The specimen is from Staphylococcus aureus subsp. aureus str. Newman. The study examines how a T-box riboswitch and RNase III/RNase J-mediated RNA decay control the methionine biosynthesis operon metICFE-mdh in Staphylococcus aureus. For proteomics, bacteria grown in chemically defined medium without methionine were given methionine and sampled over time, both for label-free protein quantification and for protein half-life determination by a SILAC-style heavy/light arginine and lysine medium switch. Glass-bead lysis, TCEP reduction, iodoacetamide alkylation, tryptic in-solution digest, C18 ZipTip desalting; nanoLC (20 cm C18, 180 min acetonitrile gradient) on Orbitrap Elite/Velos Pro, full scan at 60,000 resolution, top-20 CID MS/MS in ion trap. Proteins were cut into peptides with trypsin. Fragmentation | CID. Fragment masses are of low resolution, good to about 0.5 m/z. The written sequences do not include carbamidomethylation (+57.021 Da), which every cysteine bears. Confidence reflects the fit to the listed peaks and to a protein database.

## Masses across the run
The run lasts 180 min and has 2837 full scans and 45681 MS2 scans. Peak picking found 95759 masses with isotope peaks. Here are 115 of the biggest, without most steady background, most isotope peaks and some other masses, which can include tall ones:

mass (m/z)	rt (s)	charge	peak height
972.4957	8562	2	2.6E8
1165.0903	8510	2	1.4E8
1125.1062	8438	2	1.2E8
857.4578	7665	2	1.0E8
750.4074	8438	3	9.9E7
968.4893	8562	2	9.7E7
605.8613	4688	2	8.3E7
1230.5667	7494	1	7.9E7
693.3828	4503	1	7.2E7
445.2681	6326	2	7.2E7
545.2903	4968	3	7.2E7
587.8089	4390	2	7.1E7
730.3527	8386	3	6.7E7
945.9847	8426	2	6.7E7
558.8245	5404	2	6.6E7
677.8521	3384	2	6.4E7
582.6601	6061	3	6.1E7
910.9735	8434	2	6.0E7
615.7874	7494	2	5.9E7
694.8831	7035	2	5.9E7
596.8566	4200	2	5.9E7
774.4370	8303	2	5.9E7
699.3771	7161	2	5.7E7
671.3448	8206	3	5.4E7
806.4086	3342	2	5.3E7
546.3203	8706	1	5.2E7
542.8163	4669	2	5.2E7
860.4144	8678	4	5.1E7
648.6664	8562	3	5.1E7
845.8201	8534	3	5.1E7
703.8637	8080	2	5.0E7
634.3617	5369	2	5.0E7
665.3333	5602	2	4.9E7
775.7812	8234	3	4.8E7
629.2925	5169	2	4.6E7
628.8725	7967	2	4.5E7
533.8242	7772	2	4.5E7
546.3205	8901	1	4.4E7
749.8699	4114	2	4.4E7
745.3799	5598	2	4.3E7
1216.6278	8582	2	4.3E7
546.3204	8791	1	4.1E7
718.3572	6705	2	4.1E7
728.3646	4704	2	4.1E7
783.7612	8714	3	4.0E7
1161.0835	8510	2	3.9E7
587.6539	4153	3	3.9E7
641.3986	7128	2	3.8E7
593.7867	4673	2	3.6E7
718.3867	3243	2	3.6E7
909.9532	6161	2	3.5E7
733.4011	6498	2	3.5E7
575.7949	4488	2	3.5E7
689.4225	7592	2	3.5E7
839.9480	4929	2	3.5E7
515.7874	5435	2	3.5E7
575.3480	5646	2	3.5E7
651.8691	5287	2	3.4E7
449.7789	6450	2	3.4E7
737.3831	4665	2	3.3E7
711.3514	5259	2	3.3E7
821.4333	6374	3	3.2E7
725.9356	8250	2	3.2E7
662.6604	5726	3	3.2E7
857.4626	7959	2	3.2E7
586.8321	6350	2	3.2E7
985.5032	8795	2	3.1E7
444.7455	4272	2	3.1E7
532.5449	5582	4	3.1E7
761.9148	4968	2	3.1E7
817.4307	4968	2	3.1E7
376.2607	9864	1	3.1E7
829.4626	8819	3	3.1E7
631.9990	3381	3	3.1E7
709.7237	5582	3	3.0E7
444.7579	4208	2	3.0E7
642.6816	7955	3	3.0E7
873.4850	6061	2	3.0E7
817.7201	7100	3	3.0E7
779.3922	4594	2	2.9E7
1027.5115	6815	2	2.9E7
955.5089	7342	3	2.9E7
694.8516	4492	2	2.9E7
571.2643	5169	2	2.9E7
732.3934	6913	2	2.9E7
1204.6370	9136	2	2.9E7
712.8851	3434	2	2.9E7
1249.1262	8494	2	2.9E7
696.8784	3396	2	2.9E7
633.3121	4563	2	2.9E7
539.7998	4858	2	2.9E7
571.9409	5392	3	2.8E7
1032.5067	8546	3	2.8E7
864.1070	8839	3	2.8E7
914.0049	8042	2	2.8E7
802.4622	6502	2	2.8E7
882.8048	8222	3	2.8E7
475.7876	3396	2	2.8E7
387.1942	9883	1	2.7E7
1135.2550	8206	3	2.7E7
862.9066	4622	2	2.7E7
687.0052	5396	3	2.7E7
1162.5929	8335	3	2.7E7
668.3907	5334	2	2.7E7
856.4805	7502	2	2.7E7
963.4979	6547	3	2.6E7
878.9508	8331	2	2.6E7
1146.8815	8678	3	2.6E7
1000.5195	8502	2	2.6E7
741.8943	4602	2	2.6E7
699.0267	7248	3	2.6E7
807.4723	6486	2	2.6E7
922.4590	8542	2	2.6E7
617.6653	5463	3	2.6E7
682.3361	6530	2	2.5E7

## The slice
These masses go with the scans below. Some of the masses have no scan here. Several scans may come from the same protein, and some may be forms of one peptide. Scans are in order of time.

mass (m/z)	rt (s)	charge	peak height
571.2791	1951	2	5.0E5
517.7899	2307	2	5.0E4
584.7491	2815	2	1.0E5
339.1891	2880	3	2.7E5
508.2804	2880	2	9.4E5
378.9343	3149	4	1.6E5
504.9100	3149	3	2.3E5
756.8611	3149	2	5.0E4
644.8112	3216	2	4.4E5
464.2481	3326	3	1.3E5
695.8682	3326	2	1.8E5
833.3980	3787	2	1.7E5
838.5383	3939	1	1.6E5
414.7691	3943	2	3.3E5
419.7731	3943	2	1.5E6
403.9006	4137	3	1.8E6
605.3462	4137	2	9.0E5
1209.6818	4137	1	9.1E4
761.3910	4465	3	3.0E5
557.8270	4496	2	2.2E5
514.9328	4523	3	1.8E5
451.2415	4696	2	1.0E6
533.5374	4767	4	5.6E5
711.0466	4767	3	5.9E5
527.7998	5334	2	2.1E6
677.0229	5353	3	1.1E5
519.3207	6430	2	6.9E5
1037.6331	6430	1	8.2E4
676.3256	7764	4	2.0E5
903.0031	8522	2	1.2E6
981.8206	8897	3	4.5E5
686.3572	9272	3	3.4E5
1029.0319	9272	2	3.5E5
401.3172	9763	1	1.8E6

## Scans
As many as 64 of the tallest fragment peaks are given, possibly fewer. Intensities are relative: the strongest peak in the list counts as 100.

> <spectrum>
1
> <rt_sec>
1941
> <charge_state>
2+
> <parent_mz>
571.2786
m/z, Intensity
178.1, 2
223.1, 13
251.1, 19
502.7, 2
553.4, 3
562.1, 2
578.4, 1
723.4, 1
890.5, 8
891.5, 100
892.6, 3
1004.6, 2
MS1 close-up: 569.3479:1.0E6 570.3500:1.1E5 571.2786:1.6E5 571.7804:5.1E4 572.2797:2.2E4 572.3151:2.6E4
Matched peaks:
578.4: y4
891.5: y7 +PSE
251.1: b2 +HI
223.1: a2
892.6: y7 M+1
Potential peptides:
- HIPSEYTER(+10) (75%)
- other (25%)
From: Global transcriptional regulator CodY (codY, A6QGF5), if the peptide is right

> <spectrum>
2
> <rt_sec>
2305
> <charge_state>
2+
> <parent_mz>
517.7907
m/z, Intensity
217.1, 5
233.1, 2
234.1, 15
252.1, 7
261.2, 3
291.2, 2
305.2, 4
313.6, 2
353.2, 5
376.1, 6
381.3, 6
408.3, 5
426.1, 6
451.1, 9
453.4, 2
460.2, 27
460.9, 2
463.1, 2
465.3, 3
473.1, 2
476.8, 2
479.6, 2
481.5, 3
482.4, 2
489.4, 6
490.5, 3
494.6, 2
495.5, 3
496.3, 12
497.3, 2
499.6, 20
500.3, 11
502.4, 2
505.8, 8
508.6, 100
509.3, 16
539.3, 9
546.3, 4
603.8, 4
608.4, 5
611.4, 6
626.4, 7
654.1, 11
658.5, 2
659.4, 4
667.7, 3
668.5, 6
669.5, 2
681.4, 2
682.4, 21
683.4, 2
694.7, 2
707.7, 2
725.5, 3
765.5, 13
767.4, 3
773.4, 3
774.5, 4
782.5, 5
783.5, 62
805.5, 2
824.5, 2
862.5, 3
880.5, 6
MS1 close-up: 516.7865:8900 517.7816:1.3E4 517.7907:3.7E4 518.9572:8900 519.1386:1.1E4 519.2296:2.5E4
Matched peaks:
381.3: y3 +IIK(+8)
496.3: y4 +D
611.4: y5 +D
682.4: y6 +A
783.5: y7 +T
460.2: y8++ +K(+8)
252.1: b2 +DK(+8)
353.2: b3 +T
539.3: b5 +AD
767.4: b7 +DI
880.5: b8 +I
765.5: y7-H2O
234.1: b2-H2O
862.5: b8-H2O
508.6: prec-H2O++
497.3: y4 M+1
683.4: y6 M+1
Potential peptides:
- DK(+8)TADDIIK(+8) (99%)
From: Aminoacyltransferase FemA (femA, P0A0A5)

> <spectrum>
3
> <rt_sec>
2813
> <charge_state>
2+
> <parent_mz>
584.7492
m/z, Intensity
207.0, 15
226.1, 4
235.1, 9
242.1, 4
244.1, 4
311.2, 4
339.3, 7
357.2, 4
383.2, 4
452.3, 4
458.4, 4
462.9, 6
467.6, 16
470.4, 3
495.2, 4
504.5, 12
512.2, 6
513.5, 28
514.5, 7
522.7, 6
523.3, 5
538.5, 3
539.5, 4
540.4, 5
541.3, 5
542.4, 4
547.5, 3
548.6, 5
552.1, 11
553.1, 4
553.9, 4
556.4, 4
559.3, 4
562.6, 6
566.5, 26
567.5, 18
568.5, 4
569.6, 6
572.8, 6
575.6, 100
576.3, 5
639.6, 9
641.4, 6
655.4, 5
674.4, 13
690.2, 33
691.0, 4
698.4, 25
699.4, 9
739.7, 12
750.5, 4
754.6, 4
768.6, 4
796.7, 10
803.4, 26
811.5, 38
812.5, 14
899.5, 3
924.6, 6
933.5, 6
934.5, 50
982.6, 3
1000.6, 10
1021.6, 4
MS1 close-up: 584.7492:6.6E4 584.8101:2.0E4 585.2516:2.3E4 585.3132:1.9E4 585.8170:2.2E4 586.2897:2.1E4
Matched peaks:
242.1: y2 +SK(+8)
458.4: y4 +SE
559.3: y5 +T
674.4: y6 +D
803.4: y7 +E
934.5: y8 +M
467.6: y8++
235.1: b2 +SF
495.2: b4 +ME
207.0: a2
575.6: prec-H2O++
Potential peptides:
- SFMEDTSESK(+8) (99%)
From: Aminoacyltransferase FemA (femA, P0A0A5)

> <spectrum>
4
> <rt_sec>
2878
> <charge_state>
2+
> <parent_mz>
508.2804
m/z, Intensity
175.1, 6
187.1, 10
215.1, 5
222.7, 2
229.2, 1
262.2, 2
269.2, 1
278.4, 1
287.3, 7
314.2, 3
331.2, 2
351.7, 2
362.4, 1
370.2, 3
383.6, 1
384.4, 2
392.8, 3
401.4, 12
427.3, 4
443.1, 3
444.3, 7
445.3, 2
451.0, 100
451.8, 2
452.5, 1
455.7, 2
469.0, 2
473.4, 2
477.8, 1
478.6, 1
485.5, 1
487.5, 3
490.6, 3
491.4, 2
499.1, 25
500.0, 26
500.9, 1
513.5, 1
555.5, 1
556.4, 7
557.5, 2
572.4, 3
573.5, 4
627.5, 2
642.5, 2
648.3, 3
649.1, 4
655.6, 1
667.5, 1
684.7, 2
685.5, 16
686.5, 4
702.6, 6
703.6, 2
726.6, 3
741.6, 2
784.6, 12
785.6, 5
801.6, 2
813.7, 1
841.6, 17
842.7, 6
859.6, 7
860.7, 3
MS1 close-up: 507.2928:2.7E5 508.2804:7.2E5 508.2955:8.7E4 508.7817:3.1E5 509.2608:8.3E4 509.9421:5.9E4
Matched peaks:
175.1: y1 +R
444.3: y3 +IR
573.5: y4 +E
702.6: y5 +E
801.6: y6 +V
401.4: y6++
451.0: y7++ +V
215.1: b2 +DV
443.1: b4 +VE
572.4: b5 +E
841.6: b7 +IR
427.3: y3-NH3
556.4: y4-NH3
784.6: y6-NH3
187.1: a2
685.5: b6 or y5-NH3
499.1: prec-H2O++
445.3: y3 M+1
557.5: y4-NH3 M+1
703.6: y5 M+1
785.6: y6-NH3 M+1
842.7: b7 M+1
Potential peptides:
- DVVEEIRR (99%)
From: Uncharacterized protein (NWMN_1820, A0A0H3KHI4)

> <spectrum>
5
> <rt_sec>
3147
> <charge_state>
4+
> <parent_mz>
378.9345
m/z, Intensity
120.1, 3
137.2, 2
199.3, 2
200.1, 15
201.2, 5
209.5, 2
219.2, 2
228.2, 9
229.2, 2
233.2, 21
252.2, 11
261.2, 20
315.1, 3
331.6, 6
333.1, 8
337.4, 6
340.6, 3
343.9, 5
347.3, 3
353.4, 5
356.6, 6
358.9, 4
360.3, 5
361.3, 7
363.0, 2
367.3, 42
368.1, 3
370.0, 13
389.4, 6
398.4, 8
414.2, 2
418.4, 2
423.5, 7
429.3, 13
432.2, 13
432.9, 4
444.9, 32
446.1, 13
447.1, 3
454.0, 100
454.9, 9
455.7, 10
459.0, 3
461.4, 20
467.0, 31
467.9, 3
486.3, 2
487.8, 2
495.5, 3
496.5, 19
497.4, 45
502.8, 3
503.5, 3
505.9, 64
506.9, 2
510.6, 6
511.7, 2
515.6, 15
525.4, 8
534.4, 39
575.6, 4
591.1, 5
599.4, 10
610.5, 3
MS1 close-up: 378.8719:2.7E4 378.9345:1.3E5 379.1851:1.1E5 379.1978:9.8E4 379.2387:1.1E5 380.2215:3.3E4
Matched peaks:
505.9: y8++
534.4: y9++ +G
461.4: y12+++ +SNL
219.2: b2 +MS
333.1: b3 +N
432.2: y7++ or y11+++
120.1: imm. F
Potential peptides:
- MSNLGFEHTGFHK(+8) (99%)
From: Aminoacyltransferase FemA (femA, P0A0A5)

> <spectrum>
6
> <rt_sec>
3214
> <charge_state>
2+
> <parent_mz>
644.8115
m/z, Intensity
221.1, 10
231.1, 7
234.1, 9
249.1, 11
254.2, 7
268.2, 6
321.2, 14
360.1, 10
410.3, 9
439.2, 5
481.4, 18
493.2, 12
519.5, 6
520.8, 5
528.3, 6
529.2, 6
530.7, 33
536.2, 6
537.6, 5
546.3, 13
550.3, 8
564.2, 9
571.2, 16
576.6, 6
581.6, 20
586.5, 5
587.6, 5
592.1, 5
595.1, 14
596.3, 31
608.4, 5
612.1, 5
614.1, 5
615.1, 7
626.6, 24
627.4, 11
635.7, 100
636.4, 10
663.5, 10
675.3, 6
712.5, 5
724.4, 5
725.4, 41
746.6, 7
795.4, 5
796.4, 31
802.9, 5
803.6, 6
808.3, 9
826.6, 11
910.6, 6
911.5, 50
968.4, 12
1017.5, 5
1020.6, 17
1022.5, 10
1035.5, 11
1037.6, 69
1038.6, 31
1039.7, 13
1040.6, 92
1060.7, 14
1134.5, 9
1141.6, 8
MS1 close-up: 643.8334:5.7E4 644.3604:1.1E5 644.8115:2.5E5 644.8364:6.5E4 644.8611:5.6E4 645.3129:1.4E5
Matched peaks:
254.2: y2 +VK(+8)
410.3: y4 +GV
481.4: y5 +A
596.3: y6 +D
725.4: y7 +E
796.4: y8 +A
911.5: y9 +D
1040.6: y10 +E
520.8: y10++
1141.6: y11 +T
571.2: y11++
249.1: b2 +FT
493.2: b4 +ED
564.2: b5 +A
808.3: b7 +ED
1035.5: b10 +AGV
1134.5: b11 +V
1022.5: y10-H2O
231.1: b2-H2O
360.1: b3-H2O
546.3: b5-H2O
675.3: b6-H2O
1017.5: b10-H2O
221.1: a2
536.2: a5
635.7: prec-H2O++
Potential peptides:
- FTEDAEDAGVVK(+8) (99%)
From: Aminoacyltransferase FemA (femA, P0A0A5)

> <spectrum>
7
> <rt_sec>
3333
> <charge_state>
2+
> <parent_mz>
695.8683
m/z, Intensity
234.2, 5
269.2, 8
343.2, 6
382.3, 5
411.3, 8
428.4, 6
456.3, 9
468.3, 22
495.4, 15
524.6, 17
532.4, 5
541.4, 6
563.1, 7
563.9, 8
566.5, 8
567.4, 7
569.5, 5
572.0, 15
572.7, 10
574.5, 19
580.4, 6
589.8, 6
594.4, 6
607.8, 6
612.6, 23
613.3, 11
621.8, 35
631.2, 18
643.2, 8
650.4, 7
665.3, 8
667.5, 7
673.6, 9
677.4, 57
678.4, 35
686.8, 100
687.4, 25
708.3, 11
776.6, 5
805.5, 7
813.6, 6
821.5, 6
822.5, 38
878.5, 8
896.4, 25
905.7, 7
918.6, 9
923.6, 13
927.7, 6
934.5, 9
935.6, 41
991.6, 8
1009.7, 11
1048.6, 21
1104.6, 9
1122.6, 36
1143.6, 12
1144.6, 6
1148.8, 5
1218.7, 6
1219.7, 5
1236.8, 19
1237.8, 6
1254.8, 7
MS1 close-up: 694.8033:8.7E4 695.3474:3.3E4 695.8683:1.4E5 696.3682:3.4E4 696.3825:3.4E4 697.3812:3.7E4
Matched peaks:
269.2: y2 +NK(+8)
382.3: y3 +L
495.4: y4 +I
776.6: y6 +R(+10)D
905.7: y7 +E
1148.8: y9 +NE
896.4: b7
1009.7: b8 +I
1122.6: b9 +L
1236.8: b10 +N
468.3: b4-H2O
878.5: b7-H2O
991.6: b8-H2O
1104.6: b9-H2O
1218.7: b10-H2O
686.8: prec-H2O++
1237.8: b10 M+1
Potential peptides:
- ELNEER(+10)DILNK(+8) (99%)
From: Aminoacyltransferase FemA (femA, P0A0A5)

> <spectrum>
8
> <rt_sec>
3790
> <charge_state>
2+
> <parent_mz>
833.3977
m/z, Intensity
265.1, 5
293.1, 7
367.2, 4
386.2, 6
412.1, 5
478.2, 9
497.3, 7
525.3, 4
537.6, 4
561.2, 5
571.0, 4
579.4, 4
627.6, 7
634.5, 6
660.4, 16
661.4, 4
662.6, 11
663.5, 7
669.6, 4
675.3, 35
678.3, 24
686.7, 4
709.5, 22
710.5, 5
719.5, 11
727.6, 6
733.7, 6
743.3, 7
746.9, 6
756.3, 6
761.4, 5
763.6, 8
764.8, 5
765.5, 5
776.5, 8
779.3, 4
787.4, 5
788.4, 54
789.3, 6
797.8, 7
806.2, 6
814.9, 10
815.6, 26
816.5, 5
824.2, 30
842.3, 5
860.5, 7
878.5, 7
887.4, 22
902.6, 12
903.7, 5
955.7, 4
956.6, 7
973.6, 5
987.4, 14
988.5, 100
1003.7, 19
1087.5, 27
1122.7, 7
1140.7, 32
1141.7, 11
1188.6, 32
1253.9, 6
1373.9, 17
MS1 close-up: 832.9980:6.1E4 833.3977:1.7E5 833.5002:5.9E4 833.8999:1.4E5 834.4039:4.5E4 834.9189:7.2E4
Matched peaks:
386.2: y4
675.3: y6 +CE
788.4: y7 +L
887.4: y8 +V
988.5: y9 +T
1087.5: y10 +V
1188.6: y11 +T
1373.9: y13 +GQ
293.1: b2 +YE
478.2: b4 +GQ
579.4: b5 +T
678.3: b6 +V
779.3: b7 +T
878.5: b8 +V
497.3: y5-H2O
561.2: b5-H2O
660.4: b6-H2O
761.4: b7-H2O
860.5: b8-H2O
973.6: b9-H2O
265.1: a2
789.3: y7 M+1
Potential peptides:
- YEGQTVTVLCEGSSK(+8) (99%)
From: tRNA-2-methylthio-N(6)-dimethylallyladenosine synthase (miaB, A6QGJ1)

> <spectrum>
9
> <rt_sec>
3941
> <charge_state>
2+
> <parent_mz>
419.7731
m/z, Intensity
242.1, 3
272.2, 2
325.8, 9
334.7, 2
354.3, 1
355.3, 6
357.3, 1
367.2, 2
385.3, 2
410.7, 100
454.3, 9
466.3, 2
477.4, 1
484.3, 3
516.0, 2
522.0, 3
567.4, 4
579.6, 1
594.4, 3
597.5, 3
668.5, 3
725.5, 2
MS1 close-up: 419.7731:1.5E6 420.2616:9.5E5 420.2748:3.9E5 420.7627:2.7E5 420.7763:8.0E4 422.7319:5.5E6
Matched peaks:
242.1: y2 +GR(+10)
355.3: y3 +L
454.3: y4 +V
567.4: y5 +L
668.5: y6 +T
272.2: b3 +LGT
385.3: b4 +L
484.3: b5 +V
597.5: b6 +L
325.8: y6-H2O++
367.2: b4-H2O
466.3: b5-H2O
410.7: prec-H2O++
Potential peptides:
- LGTLVLGR(+10) (99%)
From: Global transcriptional regulator CodY (codY, A6QGF5)

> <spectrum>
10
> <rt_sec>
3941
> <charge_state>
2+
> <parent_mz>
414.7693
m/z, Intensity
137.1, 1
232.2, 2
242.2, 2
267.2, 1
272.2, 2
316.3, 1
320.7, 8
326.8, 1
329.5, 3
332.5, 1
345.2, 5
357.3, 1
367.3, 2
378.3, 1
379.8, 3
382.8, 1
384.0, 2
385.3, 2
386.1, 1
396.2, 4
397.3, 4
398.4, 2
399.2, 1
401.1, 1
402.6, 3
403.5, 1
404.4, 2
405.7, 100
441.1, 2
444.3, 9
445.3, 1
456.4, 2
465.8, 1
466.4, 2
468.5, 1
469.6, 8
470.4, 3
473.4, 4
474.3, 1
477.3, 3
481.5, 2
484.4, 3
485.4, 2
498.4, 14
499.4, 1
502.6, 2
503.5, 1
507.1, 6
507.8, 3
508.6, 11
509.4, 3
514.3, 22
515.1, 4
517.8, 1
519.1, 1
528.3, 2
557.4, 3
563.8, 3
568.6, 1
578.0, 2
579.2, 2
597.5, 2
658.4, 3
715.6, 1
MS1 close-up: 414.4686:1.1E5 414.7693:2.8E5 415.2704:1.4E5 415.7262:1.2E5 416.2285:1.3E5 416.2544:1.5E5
Against scan 9, the neutral mass is about 10.01 Da lighter. Recurring here: scan 9's b4, b5 and b6. Moved by the same mass: scan 9's y2 to 232.2, y3 to 345.2, y4 to 444.3, y5 to 557.4, y6 to 658.4.
Matched peaks:
232.2: y2 +GR
345.2: y3 +L
444.3: y4 +V
557.4: y5 +L
658.4: y6 +T
385.3: b4
484.4: b5 +V
597.5: b6 +L
405.7: prec-H2O++
445.3: y4 M+1
Potential peptides:
- LGTLVLGR (99%)
From: Global transcriptional regulator CodY (codY, A6QGF5)

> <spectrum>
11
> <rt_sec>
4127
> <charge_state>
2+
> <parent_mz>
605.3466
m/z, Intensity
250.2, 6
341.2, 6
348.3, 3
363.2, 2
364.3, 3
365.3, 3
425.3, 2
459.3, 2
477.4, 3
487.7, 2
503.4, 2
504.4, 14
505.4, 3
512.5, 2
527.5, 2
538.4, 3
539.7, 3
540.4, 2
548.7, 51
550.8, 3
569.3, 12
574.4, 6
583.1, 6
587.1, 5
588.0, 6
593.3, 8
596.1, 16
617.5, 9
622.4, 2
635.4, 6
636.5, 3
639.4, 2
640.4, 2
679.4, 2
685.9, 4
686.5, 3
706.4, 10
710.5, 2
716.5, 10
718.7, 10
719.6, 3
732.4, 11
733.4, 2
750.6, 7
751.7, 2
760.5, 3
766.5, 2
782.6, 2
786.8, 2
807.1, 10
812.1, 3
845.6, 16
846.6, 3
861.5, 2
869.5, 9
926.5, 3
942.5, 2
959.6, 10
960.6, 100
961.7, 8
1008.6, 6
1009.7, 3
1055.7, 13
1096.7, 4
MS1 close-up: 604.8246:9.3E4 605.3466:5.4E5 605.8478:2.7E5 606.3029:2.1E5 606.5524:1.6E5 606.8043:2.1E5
Matched peaks:
341.2: y2 +WK(+8)
504.4: y3 +Y
617.5: y4 +L
716.5: y5 +V
845.6: y6 +E
960.6: y7 +D
1096.7: y8 +K(+8)
548.7: y8++
250.2: b2 +IK(+8)
365.3: b3 +D
593.3: b5 +EV
706.4: b6 +L
869.5: b7 +Y
1055.7: b8 +W
942.5: y7-H2O
348.3: b3-NH3
505.4: y3 M+1
846.6: y6 M+1
961.7: y7 M+1
Potential peptides:
- IK(+8)DEVLYWK(+8) (99%)
From: Uncharacterized protein (NWMN_1820, A0A0H3KHI4)

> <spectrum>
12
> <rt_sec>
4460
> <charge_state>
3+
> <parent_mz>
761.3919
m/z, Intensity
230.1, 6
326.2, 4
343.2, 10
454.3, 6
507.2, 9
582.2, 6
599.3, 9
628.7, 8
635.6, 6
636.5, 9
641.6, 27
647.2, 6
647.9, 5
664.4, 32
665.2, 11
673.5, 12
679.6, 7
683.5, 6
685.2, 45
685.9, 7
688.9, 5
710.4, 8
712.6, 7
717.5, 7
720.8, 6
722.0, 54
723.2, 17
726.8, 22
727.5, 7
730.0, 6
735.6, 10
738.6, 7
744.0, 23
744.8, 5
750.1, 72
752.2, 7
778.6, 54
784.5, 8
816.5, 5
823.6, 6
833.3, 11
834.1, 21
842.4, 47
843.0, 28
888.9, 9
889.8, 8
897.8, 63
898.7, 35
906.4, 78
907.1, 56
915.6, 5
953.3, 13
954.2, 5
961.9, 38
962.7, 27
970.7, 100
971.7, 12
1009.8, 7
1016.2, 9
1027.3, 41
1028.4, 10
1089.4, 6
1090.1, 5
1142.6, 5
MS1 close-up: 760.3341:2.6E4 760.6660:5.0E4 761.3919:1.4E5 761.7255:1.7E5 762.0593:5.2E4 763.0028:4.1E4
Matched peaks:
507.2: y4
636.5: y5 +E
1142.6: y9
628.7: y10++ +N
664.4: y11++ +A
722.0: y12++ +D
778.6: y13++ +L
842.4: y14++ +Q
906.4: y15++ +Q
970.7: y16++ +Q
1027.3: y17++ +L
685.2: y17+++
723.2: y18+++ +N
230.1: b2 +DN
343.2: b3 +L
599.3: b5 +QQ
888.9: b15++
953.3: b16++ +E
326.2: b3-NH3
454.3: b4-NH3
582.2: b5-NH3
710.4: b6-NH3
Potential peptides:
- DNLQQQLDANEQK(+8)IEEGK(+8)R(+10) (99%)
From: Aminoacyltransferase FemA (femA, P0A0A5)

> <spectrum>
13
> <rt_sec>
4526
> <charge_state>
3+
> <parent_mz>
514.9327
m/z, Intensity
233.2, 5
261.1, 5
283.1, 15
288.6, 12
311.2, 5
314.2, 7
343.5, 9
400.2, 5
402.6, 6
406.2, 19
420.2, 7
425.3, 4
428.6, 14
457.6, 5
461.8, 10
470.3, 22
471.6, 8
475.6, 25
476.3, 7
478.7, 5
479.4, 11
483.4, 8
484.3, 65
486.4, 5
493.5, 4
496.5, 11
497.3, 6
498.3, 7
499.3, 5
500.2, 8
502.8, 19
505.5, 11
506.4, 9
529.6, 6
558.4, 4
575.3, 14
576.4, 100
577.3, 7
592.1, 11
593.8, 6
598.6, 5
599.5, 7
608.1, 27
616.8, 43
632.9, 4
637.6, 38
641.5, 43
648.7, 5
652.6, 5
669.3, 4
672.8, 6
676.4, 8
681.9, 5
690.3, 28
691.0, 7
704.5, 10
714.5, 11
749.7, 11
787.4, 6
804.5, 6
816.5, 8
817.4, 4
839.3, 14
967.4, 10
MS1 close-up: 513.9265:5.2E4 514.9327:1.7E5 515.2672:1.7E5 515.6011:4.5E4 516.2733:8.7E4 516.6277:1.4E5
Matched peaks:
479.4: y4
576.4: y5 +P
704.5: y6 +Q
616.8: y10++
690.3: y11++ +F
311.2: b2 +YF
676.4: b5 +EHV
839.3: b6 +Y
420.2: b6++
967.4: b7 +Q
558.4: y5-H2O
608.1: y10-H2O++
283.1: a2
Potential peptides:
- YFEHVYQPPNLK(+8) (99%)
From: tRNA-2-methylthio-N(6)-dimethylallyladenosine synthase (miaB, A6QGJ1)

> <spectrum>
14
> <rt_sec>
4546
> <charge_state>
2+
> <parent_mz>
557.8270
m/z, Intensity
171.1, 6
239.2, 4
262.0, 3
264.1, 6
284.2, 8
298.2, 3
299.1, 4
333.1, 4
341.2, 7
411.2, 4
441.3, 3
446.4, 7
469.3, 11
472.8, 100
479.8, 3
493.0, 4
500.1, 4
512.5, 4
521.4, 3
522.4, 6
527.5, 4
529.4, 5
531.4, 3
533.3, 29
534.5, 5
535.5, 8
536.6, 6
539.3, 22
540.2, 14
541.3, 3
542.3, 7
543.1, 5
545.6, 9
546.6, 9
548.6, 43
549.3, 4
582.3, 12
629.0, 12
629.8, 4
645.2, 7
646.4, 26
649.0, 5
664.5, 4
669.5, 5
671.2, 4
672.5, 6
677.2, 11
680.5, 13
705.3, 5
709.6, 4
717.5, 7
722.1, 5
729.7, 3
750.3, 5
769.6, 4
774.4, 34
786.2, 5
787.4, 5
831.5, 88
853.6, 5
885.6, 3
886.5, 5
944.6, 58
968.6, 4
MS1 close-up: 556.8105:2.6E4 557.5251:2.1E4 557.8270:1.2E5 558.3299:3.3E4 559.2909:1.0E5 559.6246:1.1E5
Matched peaks:
333.1: y3 +ADK
446.4: y4 +L
533.3: y5 +S
646.4: y6 +I
717.5: y7 +A
774.4: y8 +G
831.5: y9 +G
944.6: y10 +I
472.8: y10++
171.1: b2 +AV
284.2: b3 +I
341.2: b4 +G
469.3: b6 +GA
582.3: b7 +I
669.5: b8 +S
853.6: b10 +LA
968.6: b11 +D
441.3: a6
548.6: prec-H2O++
Potential peptides:
- AVIGGAISLADK (99%)
From: Uncharacterized protein (NWMN_1820, A0A0H3KHI4)

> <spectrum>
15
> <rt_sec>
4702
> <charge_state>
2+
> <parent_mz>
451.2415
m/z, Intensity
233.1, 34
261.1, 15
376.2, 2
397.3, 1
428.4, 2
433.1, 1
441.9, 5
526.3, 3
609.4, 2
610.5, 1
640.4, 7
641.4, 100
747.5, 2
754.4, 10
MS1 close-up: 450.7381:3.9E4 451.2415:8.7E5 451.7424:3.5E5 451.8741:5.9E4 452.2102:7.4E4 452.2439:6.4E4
Matched peaks:
397.3: y3 +LEK(+8)
526.3: y4 +E
641.4: y5 +D
754.4: y6 +L
261.1: b2 +FL
233.1: a2
Potential peptides:
- FLDELEK(+8) (99%)
From: Global transcriptional regulator CodY (codY, A6QGF5)

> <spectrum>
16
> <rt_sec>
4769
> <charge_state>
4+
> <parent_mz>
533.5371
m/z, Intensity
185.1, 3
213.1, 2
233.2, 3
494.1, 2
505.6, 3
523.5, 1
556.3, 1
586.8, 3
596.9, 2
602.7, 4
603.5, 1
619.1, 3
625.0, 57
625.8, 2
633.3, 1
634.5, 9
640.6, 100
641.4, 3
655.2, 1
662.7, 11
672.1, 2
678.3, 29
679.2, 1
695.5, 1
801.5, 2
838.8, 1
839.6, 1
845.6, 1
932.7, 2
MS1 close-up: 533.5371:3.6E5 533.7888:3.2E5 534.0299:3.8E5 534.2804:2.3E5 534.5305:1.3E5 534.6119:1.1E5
Matched peaks:
602.7: y15+++
640.6: y16+++ +I
678.3: y17+++ +L
213.1: b2 +VL
634.5: y16-H2O+++
185.1: a2
Potential peptides:
- VLIENEK(+8)DHLSAEDVYLK(+8) (99%)
From: Iron uptake regulatory protein (NWMN_1406, A0A0H3KGM3)

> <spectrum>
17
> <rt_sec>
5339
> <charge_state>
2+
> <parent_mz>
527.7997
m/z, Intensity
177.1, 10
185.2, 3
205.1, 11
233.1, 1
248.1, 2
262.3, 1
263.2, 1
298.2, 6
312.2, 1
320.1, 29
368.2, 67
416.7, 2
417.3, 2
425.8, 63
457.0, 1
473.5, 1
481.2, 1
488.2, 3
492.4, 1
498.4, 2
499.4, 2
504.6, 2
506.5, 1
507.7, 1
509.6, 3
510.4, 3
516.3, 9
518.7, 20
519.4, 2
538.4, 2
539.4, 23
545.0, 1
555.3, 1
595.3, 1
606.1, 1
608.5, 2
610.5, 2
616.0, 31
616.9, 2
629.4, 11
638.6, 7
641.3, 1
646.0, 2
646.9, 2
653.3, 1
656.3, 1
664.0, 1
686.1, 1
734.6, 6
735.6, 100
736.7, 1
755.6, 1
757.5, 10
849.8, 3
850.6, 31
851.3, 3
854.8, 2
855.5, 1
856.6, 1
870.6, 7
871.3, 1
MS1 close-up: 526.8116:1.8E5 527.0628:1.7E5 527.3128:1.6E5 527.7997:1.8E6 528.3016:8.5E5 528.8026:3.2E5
Matched peaks:
185.2: y1 +R(+10)
298.2: y2 +I
539.4: y4 +LQ
638.6: y5 +V
735.6: y6 +P
368.2: y6++
850.6: y7 +D
425.8: y7++
205.1: b2 +GF
320.1: b3 +D
417.3: b4 +P
516.3: b5 +V
629.4: b6 +L
757.5: b7 +Q
870.6: b8 +I
498.4: b5-H2O
177.1: a2
518.7: prec-H2O++
736.7: y6 M+1
Potential peptides:
- GFDPVLQIR(+10) (99%)
From: Aminoacyltransferase FemA (femA, P0A0A5)

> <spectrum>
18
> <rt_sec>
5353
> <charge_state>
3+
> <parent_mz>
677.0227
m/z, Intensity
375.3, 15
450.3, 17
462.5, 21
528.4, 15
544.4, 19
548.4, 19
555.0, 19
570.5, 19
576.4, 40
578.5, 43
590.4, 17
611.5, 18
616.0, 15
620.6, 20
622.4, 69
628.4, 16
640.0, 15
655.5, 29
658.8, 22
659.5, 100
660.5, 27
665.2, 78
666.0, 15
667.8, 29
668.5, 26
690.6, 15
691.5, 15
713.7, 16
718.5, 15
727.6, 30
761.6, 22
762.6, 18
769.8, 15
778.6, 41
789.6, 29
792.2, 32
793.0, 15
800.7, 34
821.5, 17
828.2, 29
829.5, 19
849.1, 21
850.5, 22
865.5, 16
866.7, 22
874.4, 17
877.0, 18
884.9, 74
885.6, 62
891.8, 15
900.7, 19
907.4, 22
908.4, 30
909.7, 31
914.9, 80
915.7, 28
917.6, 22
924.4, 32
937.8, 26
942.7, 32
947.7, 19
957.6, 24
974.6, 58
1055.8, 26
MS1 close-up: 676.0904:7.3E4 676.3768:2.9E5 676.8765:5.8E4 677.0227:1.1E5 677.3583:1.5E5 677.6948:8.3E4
Matched peaks:
375.3: y3 +YGK(+8)
462.5: y4 +S
576.4: y5 +N
789.6: y7 +NV
917.6: y8 +Q
974.6: y9 +G
544.4: y10++ +L
942.7: b8
1055.8: b9 +L
528.4: b9++
727.6: b13++
828.2: b15++ +NS
909.7: b16++ +Y
Potential peptides:
- EGYK(+8)EITLLGQNVNSYGK(+8) (99%)
From: tRNA-2-methylthio-N(6)-dimethylallyladenosine synthase (miaB, A6QGJ1)

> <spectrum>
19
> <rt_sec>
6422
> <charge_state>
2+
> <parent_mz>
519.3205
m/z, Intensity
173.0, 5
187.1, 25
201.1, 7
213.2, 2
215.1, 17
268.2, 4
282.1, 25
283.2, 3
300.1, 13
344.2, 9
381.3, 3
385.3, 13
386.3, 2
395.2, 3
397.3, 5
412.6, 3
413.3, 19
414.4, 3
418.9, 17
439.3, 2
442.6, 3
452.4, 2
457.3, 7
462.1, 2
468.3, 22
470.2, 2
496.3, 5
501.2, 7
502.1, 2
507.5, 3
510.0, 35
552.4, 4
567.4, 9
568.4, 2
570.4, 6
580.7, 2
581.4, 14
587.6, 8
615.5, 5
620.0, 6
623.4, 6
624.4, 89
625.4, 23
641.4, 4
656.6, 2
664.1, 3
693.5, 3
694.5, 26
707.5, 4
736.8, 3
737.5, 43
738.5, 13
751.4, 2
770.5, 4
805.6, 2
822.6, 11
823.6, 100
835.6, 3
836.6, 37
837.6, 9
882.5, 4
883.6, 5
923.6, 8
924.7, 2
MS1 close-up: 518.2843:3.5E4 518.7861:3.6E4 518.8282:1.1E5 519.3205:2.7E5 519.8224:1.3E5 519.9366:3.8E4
Matched peaks:
268.2: y2 +LK(+8)
397.3: y3 +E
468.3: y4 +A
581.4: y5 +L
694.5: y6 +L
823.6: y7 +E
215.1: b2 +TL
344.2: b3 +E
457.3: b4 +L
570.4: b5 +L
641.4: b6 +A
770.5: b7 +E
883.6: b8 +L
805.6: y7-H2O
439.3: b4-H2O
552.4: b5-H2O
623.4: b6-H2O
187.1: a2
510.0: prec-H2O++
Potential peptides:
- TLELLAELK(+8) (99%)
From: Iron uptake regulatory protein (NWMN_1406, A0A0H3KGM3)

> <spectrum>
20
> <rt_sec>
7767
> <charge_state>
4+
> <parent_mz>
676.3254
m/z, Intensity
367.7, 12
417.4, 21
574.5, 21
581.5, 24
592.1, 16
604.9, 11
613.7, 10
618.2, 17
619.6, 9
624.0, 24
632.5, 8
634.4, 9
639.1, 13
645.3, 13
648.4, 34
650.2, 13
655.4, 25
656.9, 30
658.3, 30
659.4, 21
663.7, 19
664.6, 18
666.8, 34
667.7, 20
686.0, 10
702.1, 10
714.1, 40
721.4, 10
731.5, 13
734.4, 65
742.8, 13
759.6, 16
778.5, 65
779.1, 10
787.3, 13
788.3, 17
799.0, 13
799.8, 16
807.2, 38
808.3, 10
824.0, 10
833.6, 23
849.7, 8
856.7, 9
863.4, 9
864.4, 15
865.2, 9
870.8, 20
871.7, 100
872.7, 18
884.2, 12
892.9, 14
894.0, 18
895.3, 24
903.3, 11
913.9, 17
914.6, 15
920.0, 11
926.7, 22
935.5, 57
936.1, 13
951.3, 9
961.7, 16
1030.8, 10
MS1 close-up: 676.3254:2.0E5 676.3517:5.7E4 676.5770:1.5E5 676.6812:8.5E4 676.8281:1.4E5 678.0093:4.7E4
Matched peaks:
721.4: y6
648.4: y11++
714.1: y12++ +M
778.5: y13++ +E
871.7: y14++ +W
807.2: y21+++
734.4: b7
833.6: b8 +V
961.7: b9 +Q
574.5: b10++ +W
639.1: b11++ +E
Potential peptides:
- HFAGSYAVQWEMINYALNHGIDR(+10) (90%)
From: Aminoacyltransferase FemA (femA, P0A0A5)

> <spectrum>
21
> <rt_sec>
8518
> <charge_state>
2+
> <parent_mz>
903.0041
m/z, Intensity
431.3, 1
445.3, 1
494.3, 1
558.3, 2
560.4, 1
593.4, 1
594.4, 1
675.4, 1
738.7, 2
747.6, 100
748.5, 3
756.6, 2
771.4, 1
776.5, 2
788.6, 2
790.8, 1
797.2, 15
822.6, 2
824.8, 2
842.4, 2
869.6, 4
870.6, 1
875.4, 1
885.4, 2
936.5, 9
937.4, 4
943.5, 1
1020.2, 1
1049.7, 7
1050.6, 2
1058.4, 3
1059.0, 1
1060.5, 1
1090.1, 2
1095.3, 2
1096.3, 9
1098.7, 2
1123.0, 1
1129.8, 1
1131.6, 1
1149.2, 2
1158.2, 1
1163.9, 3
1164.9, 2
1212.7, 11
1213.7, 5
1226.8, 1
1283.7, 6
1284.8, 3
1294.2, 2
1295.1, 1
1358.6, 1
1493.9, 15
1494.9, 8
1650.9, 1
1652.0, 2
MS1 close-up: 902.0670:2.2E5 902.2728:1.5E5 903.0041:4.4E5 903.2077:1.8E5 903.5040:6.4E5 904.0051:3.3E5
Matched peaks:
431.3: y3 +YIK(+8)
560.4: y4 +E
675.4: y5 +D
936.5: y7 +NF
1049.7: y8 +I
1212.7: y9 +Y
1283.7: y10 +A
1493.9: y12 +PL
747.6: y12++
797.2: y13++ +V
756.6: b7
869.6: b8 +I
1650.9: b14
870.6: b8 M+1
937.4: y7 M+1
1050.6: y8 M+1
1213.7: y9 M+1
1284.8: y10 M+1
1494.9: y12 M+1
Potential peptides:
- VLVPLAYINFDEYIK(+8) (99%)
From: Aminoacyltransferase FemA (femA, P0A0A5)

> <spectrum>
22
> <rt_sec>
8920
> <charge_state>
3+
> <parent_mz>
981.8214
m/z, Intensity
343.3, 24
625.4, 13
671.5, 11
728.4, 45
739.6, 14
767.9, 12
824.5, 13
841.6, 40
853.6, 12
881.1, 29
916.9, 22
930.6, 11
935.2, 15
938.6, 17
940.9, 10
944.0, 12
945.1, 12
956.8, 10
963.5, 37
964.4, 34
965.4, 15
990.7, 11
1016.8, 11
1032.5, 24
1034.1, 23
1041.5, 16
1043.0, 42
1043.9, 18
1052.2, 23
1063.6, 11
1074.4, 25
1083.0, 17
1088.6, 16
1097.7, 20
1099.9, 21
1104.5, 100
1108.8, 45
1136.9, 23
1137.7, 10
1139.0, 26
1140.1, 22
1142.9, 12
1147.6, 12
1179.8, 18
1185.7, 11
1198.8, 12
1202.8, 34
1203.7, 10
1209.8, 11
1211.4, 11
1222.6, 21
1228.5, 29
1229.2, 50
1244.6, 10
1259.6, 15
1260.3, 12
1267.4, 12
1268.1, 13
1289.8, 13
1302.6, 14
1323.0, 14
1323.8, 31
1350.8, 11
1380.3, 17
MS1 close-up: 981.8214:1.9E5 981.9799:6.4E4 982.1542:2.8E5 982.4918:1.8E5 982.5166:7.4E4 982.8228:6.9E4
Matched peaks:
671.5: y5
841.6: y7 +IG
1041.5: y9 +TV
881.1: b15++
1052.2: b19++
1202.8: b22++ +IGM
1267.4: b23++ +E
1323.8: b24++ +I
1380.3: b25++ +L
824.5: y7-NH3
1043.0: b19-H2O++
728.4: y6 or b6
1108.8: y20++ or b20++
Potential peptides:
- VHDDFNENDLVLGEYAATVIGMEILR(+10) (90%)
From: Global transcriptional regulator CodY (codY, A6QGF5)

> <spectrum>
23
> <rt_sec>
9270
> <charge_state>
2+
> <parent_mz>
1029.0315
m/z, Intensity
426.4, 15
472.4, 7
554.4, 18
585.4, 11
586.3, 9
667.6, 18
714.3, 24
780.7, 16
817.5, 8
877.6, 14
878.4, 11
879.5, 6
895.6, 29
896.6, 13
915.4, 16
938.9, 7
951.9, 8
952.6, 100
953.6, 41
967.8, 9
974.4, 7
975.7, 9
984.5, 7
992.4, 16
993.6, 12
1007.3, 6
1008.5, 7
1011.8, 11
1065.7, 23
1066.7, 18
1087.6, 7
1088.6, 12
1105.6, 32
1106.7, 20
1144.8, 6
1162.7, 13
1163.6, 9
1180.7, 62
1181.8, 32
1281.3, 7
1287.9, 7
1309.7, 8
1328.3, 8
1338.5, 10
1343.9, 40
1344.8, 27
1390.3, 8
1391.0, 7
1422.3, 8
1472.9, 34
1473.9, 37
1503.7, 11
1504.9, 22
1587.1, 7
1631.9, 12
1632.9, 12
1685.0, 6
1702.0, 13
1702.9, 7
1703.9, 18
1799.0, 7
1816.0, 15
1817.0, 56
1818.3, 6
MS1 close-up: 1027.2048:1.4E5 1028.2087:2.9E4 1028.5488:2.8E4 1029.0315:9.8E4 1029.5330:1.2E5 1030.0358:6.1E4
Matched peaks:
426.4: y4
554.4: y5 +Q
667.6: y6 +L
780.7: y7 +L
895.6: y8 +D
952.6: y9 +G
1065.7: y10 +L
1180.7: y11 +D
1343.9: y12 +Y
1472.9: y13 +E
915.4: y16++ +QDI
472.4: b4
585.4: b5 +I
714.3: b6 +E
992.4: b8 +YD
1105.6: b9 +L
1162.7: b10 +G
1503.7: b13 +DLL
1631.9: b14 +Q
1702.9: b15 +A
1816.0: b16 +I
974.4: b8-H2O
1087.6: b9-H2O
1088.6: b9-NH3
1144.8: b10-H2O
1685.0: b15-H2O
1799.0: b16-NH3
877.6: y8-H2O or b7
896.6: y8 M+1
953.6: y9 M+1
993.6: b8 M+1
1066.7: y10 M+1
1106.7: b9 M+1
1163.6: b10 M+1
1181.8: y11 M+1
1344.8: y12 M+1
1473.9: y13 M+1
1632.9: b14 M+1
Potential peptides:
- DLQDIEYDLGDLLQAISK(+8) (99%)
From: tRNA-2-methylthio-N(6)-dimethylallyladenosine synthase (miaB, A6QGJ1)

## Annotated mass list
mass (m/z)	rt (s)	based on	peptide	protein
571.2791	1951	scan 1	HIPSEYTER(+10) (uncertain)	codY, if the peptide is right
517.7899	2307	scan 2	DK(+8)TADDIIK(+8)	femA
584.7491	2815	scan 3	SFMEDTSESK(+8)	femA
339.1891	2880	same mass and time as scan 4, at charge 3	DVVEEIRR	Uncharacterized protein (A0A0H3KHI4)
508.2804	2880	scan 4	DVVEEIRR	Uncharacterized protein (A0A0H3KHI4)
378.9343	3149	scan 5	MSNLGFEHTGFHK(+8)	femA
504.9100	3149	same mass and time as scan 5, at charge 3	MSNLGFEHTGFHK(+8)	femA
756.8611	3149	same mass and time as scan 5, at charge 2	MSNLGFEHTGFHK(+8)	femA
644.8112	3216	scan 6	FTEDAEDAGVVK(+8)	femA
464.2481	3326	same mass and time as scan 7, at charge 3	ELNEER(+10)DILNK(+8)	femA
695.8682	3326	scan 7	ELNEER(+10)DILNK(+8)	femA
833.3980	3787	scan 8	YEGQTVTVLCEGSSK(+8)	miaB
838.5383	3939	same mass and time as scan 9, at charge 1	LGTLVLGR(+10)	codY
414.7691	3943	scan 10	LGTLVLGR	codY
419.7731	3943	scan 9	LGTLVLGR(+10)	codY
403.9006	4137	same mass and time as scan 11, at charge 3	IK(+8)DEVLYWK(+8)	Uncharacterized protein (A0A0H3KHI4)
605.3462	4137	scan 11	IK(+8)DEVLYWK(+8)	Uncharacterized protein (A0A0H3KHI4)
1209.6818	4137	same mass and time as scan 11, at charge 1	IK(+8)DEVLYWK(+8)	Uncharacterized protein (A0A0H3KHI4)
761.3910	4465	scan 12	DNLQQQLDANEQK(+8)IEEGK(+8)R(+10)	femA
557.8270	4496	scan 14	AVIGGAISLADK	Uncharacterized protein (A0A0H3KHI4)
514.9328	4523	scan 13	YFEHVYQPPNLK(+8)	miaB
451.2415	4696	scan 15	FLDELEK(+8)	codY
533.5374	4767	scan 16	VLIENEK(+8)DHLSAEDVYLK(+8)	Iron uptake regulatory protein (A0A0H3KGM3)
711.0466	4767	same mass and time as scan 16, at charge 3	VLIENEK(+8)DHLSAEDVYLK(+8)	Iron uptake regulatory protein (A0A0H3KGM3)
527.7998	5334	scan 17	GFDPVLQIR(+10)	femA
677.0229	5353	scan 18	EGYK(+8)EITLLGQNVNSYGK(+8)	miaB
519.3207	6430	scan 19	TLELLAELK(+8)	Iron uptake regulatory protein (A0A0H3KGM3)
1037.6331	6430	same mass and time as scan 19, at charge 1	TLELLAELK(+8)	Iron uptake regulatory protein (A0A0H3KGM3)
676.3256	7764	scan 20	HFAGSYAVQWEMINYALNHGIDR(+10)	femA
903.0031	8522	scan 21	VLVPLAYINFDEYIK(+8)	femA
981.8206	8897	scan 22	VHDDFNENDLVLGEYAATVIGMEILR(+10)	codY
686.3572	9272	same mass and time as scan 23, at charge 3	DLQDIEYDLGDLLQAISK(+8)	miaB
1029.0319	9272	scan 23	DLQDIEYDLGDLLQAISK(+8)	miaB
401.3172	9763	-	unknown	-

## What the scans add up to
- Scans 2, 3, 5, 6, 7, 12, 17, 20 and 21: 9 peptides of Aminoacyltransferase FemA (femA, P0A0A5). These scans cover residues 135-156, 165-173, 206-215, 236-261, 284-302, 338-360 and 370-381 of its 420 residues.
- Scans 4, 11 and 14: 3 peptides of Uncharacterized protein (NWMN_1820, A0A0H3KHI4). These scans cover residues 13-24 and 52-68 of its 91 residues.
- Scans 8, 13, 18 and 23: 4 peptides of tRNA-2-methylthio-N(6)-dimethylallyladenosine synthase (miaB, A6QGJ1). These scans cover residues 28-39, 257-292 and 444-458 of its 514 residues.
- Scans 9, 10, 15 and 22: 3 peptides of Global transcriptional regulator CodY (codY, A6QGF5). These scans cover residues 123-156 and 249-255 of its 257 residues. Scan 1 may belong here too.
- Scans 16 and 19: 2 peptides of Iron uptake regulatory protein (NWMN_1406, A0A0H3KGM3). These scans cover residues 29-46 and 62-70 of its 149 residues.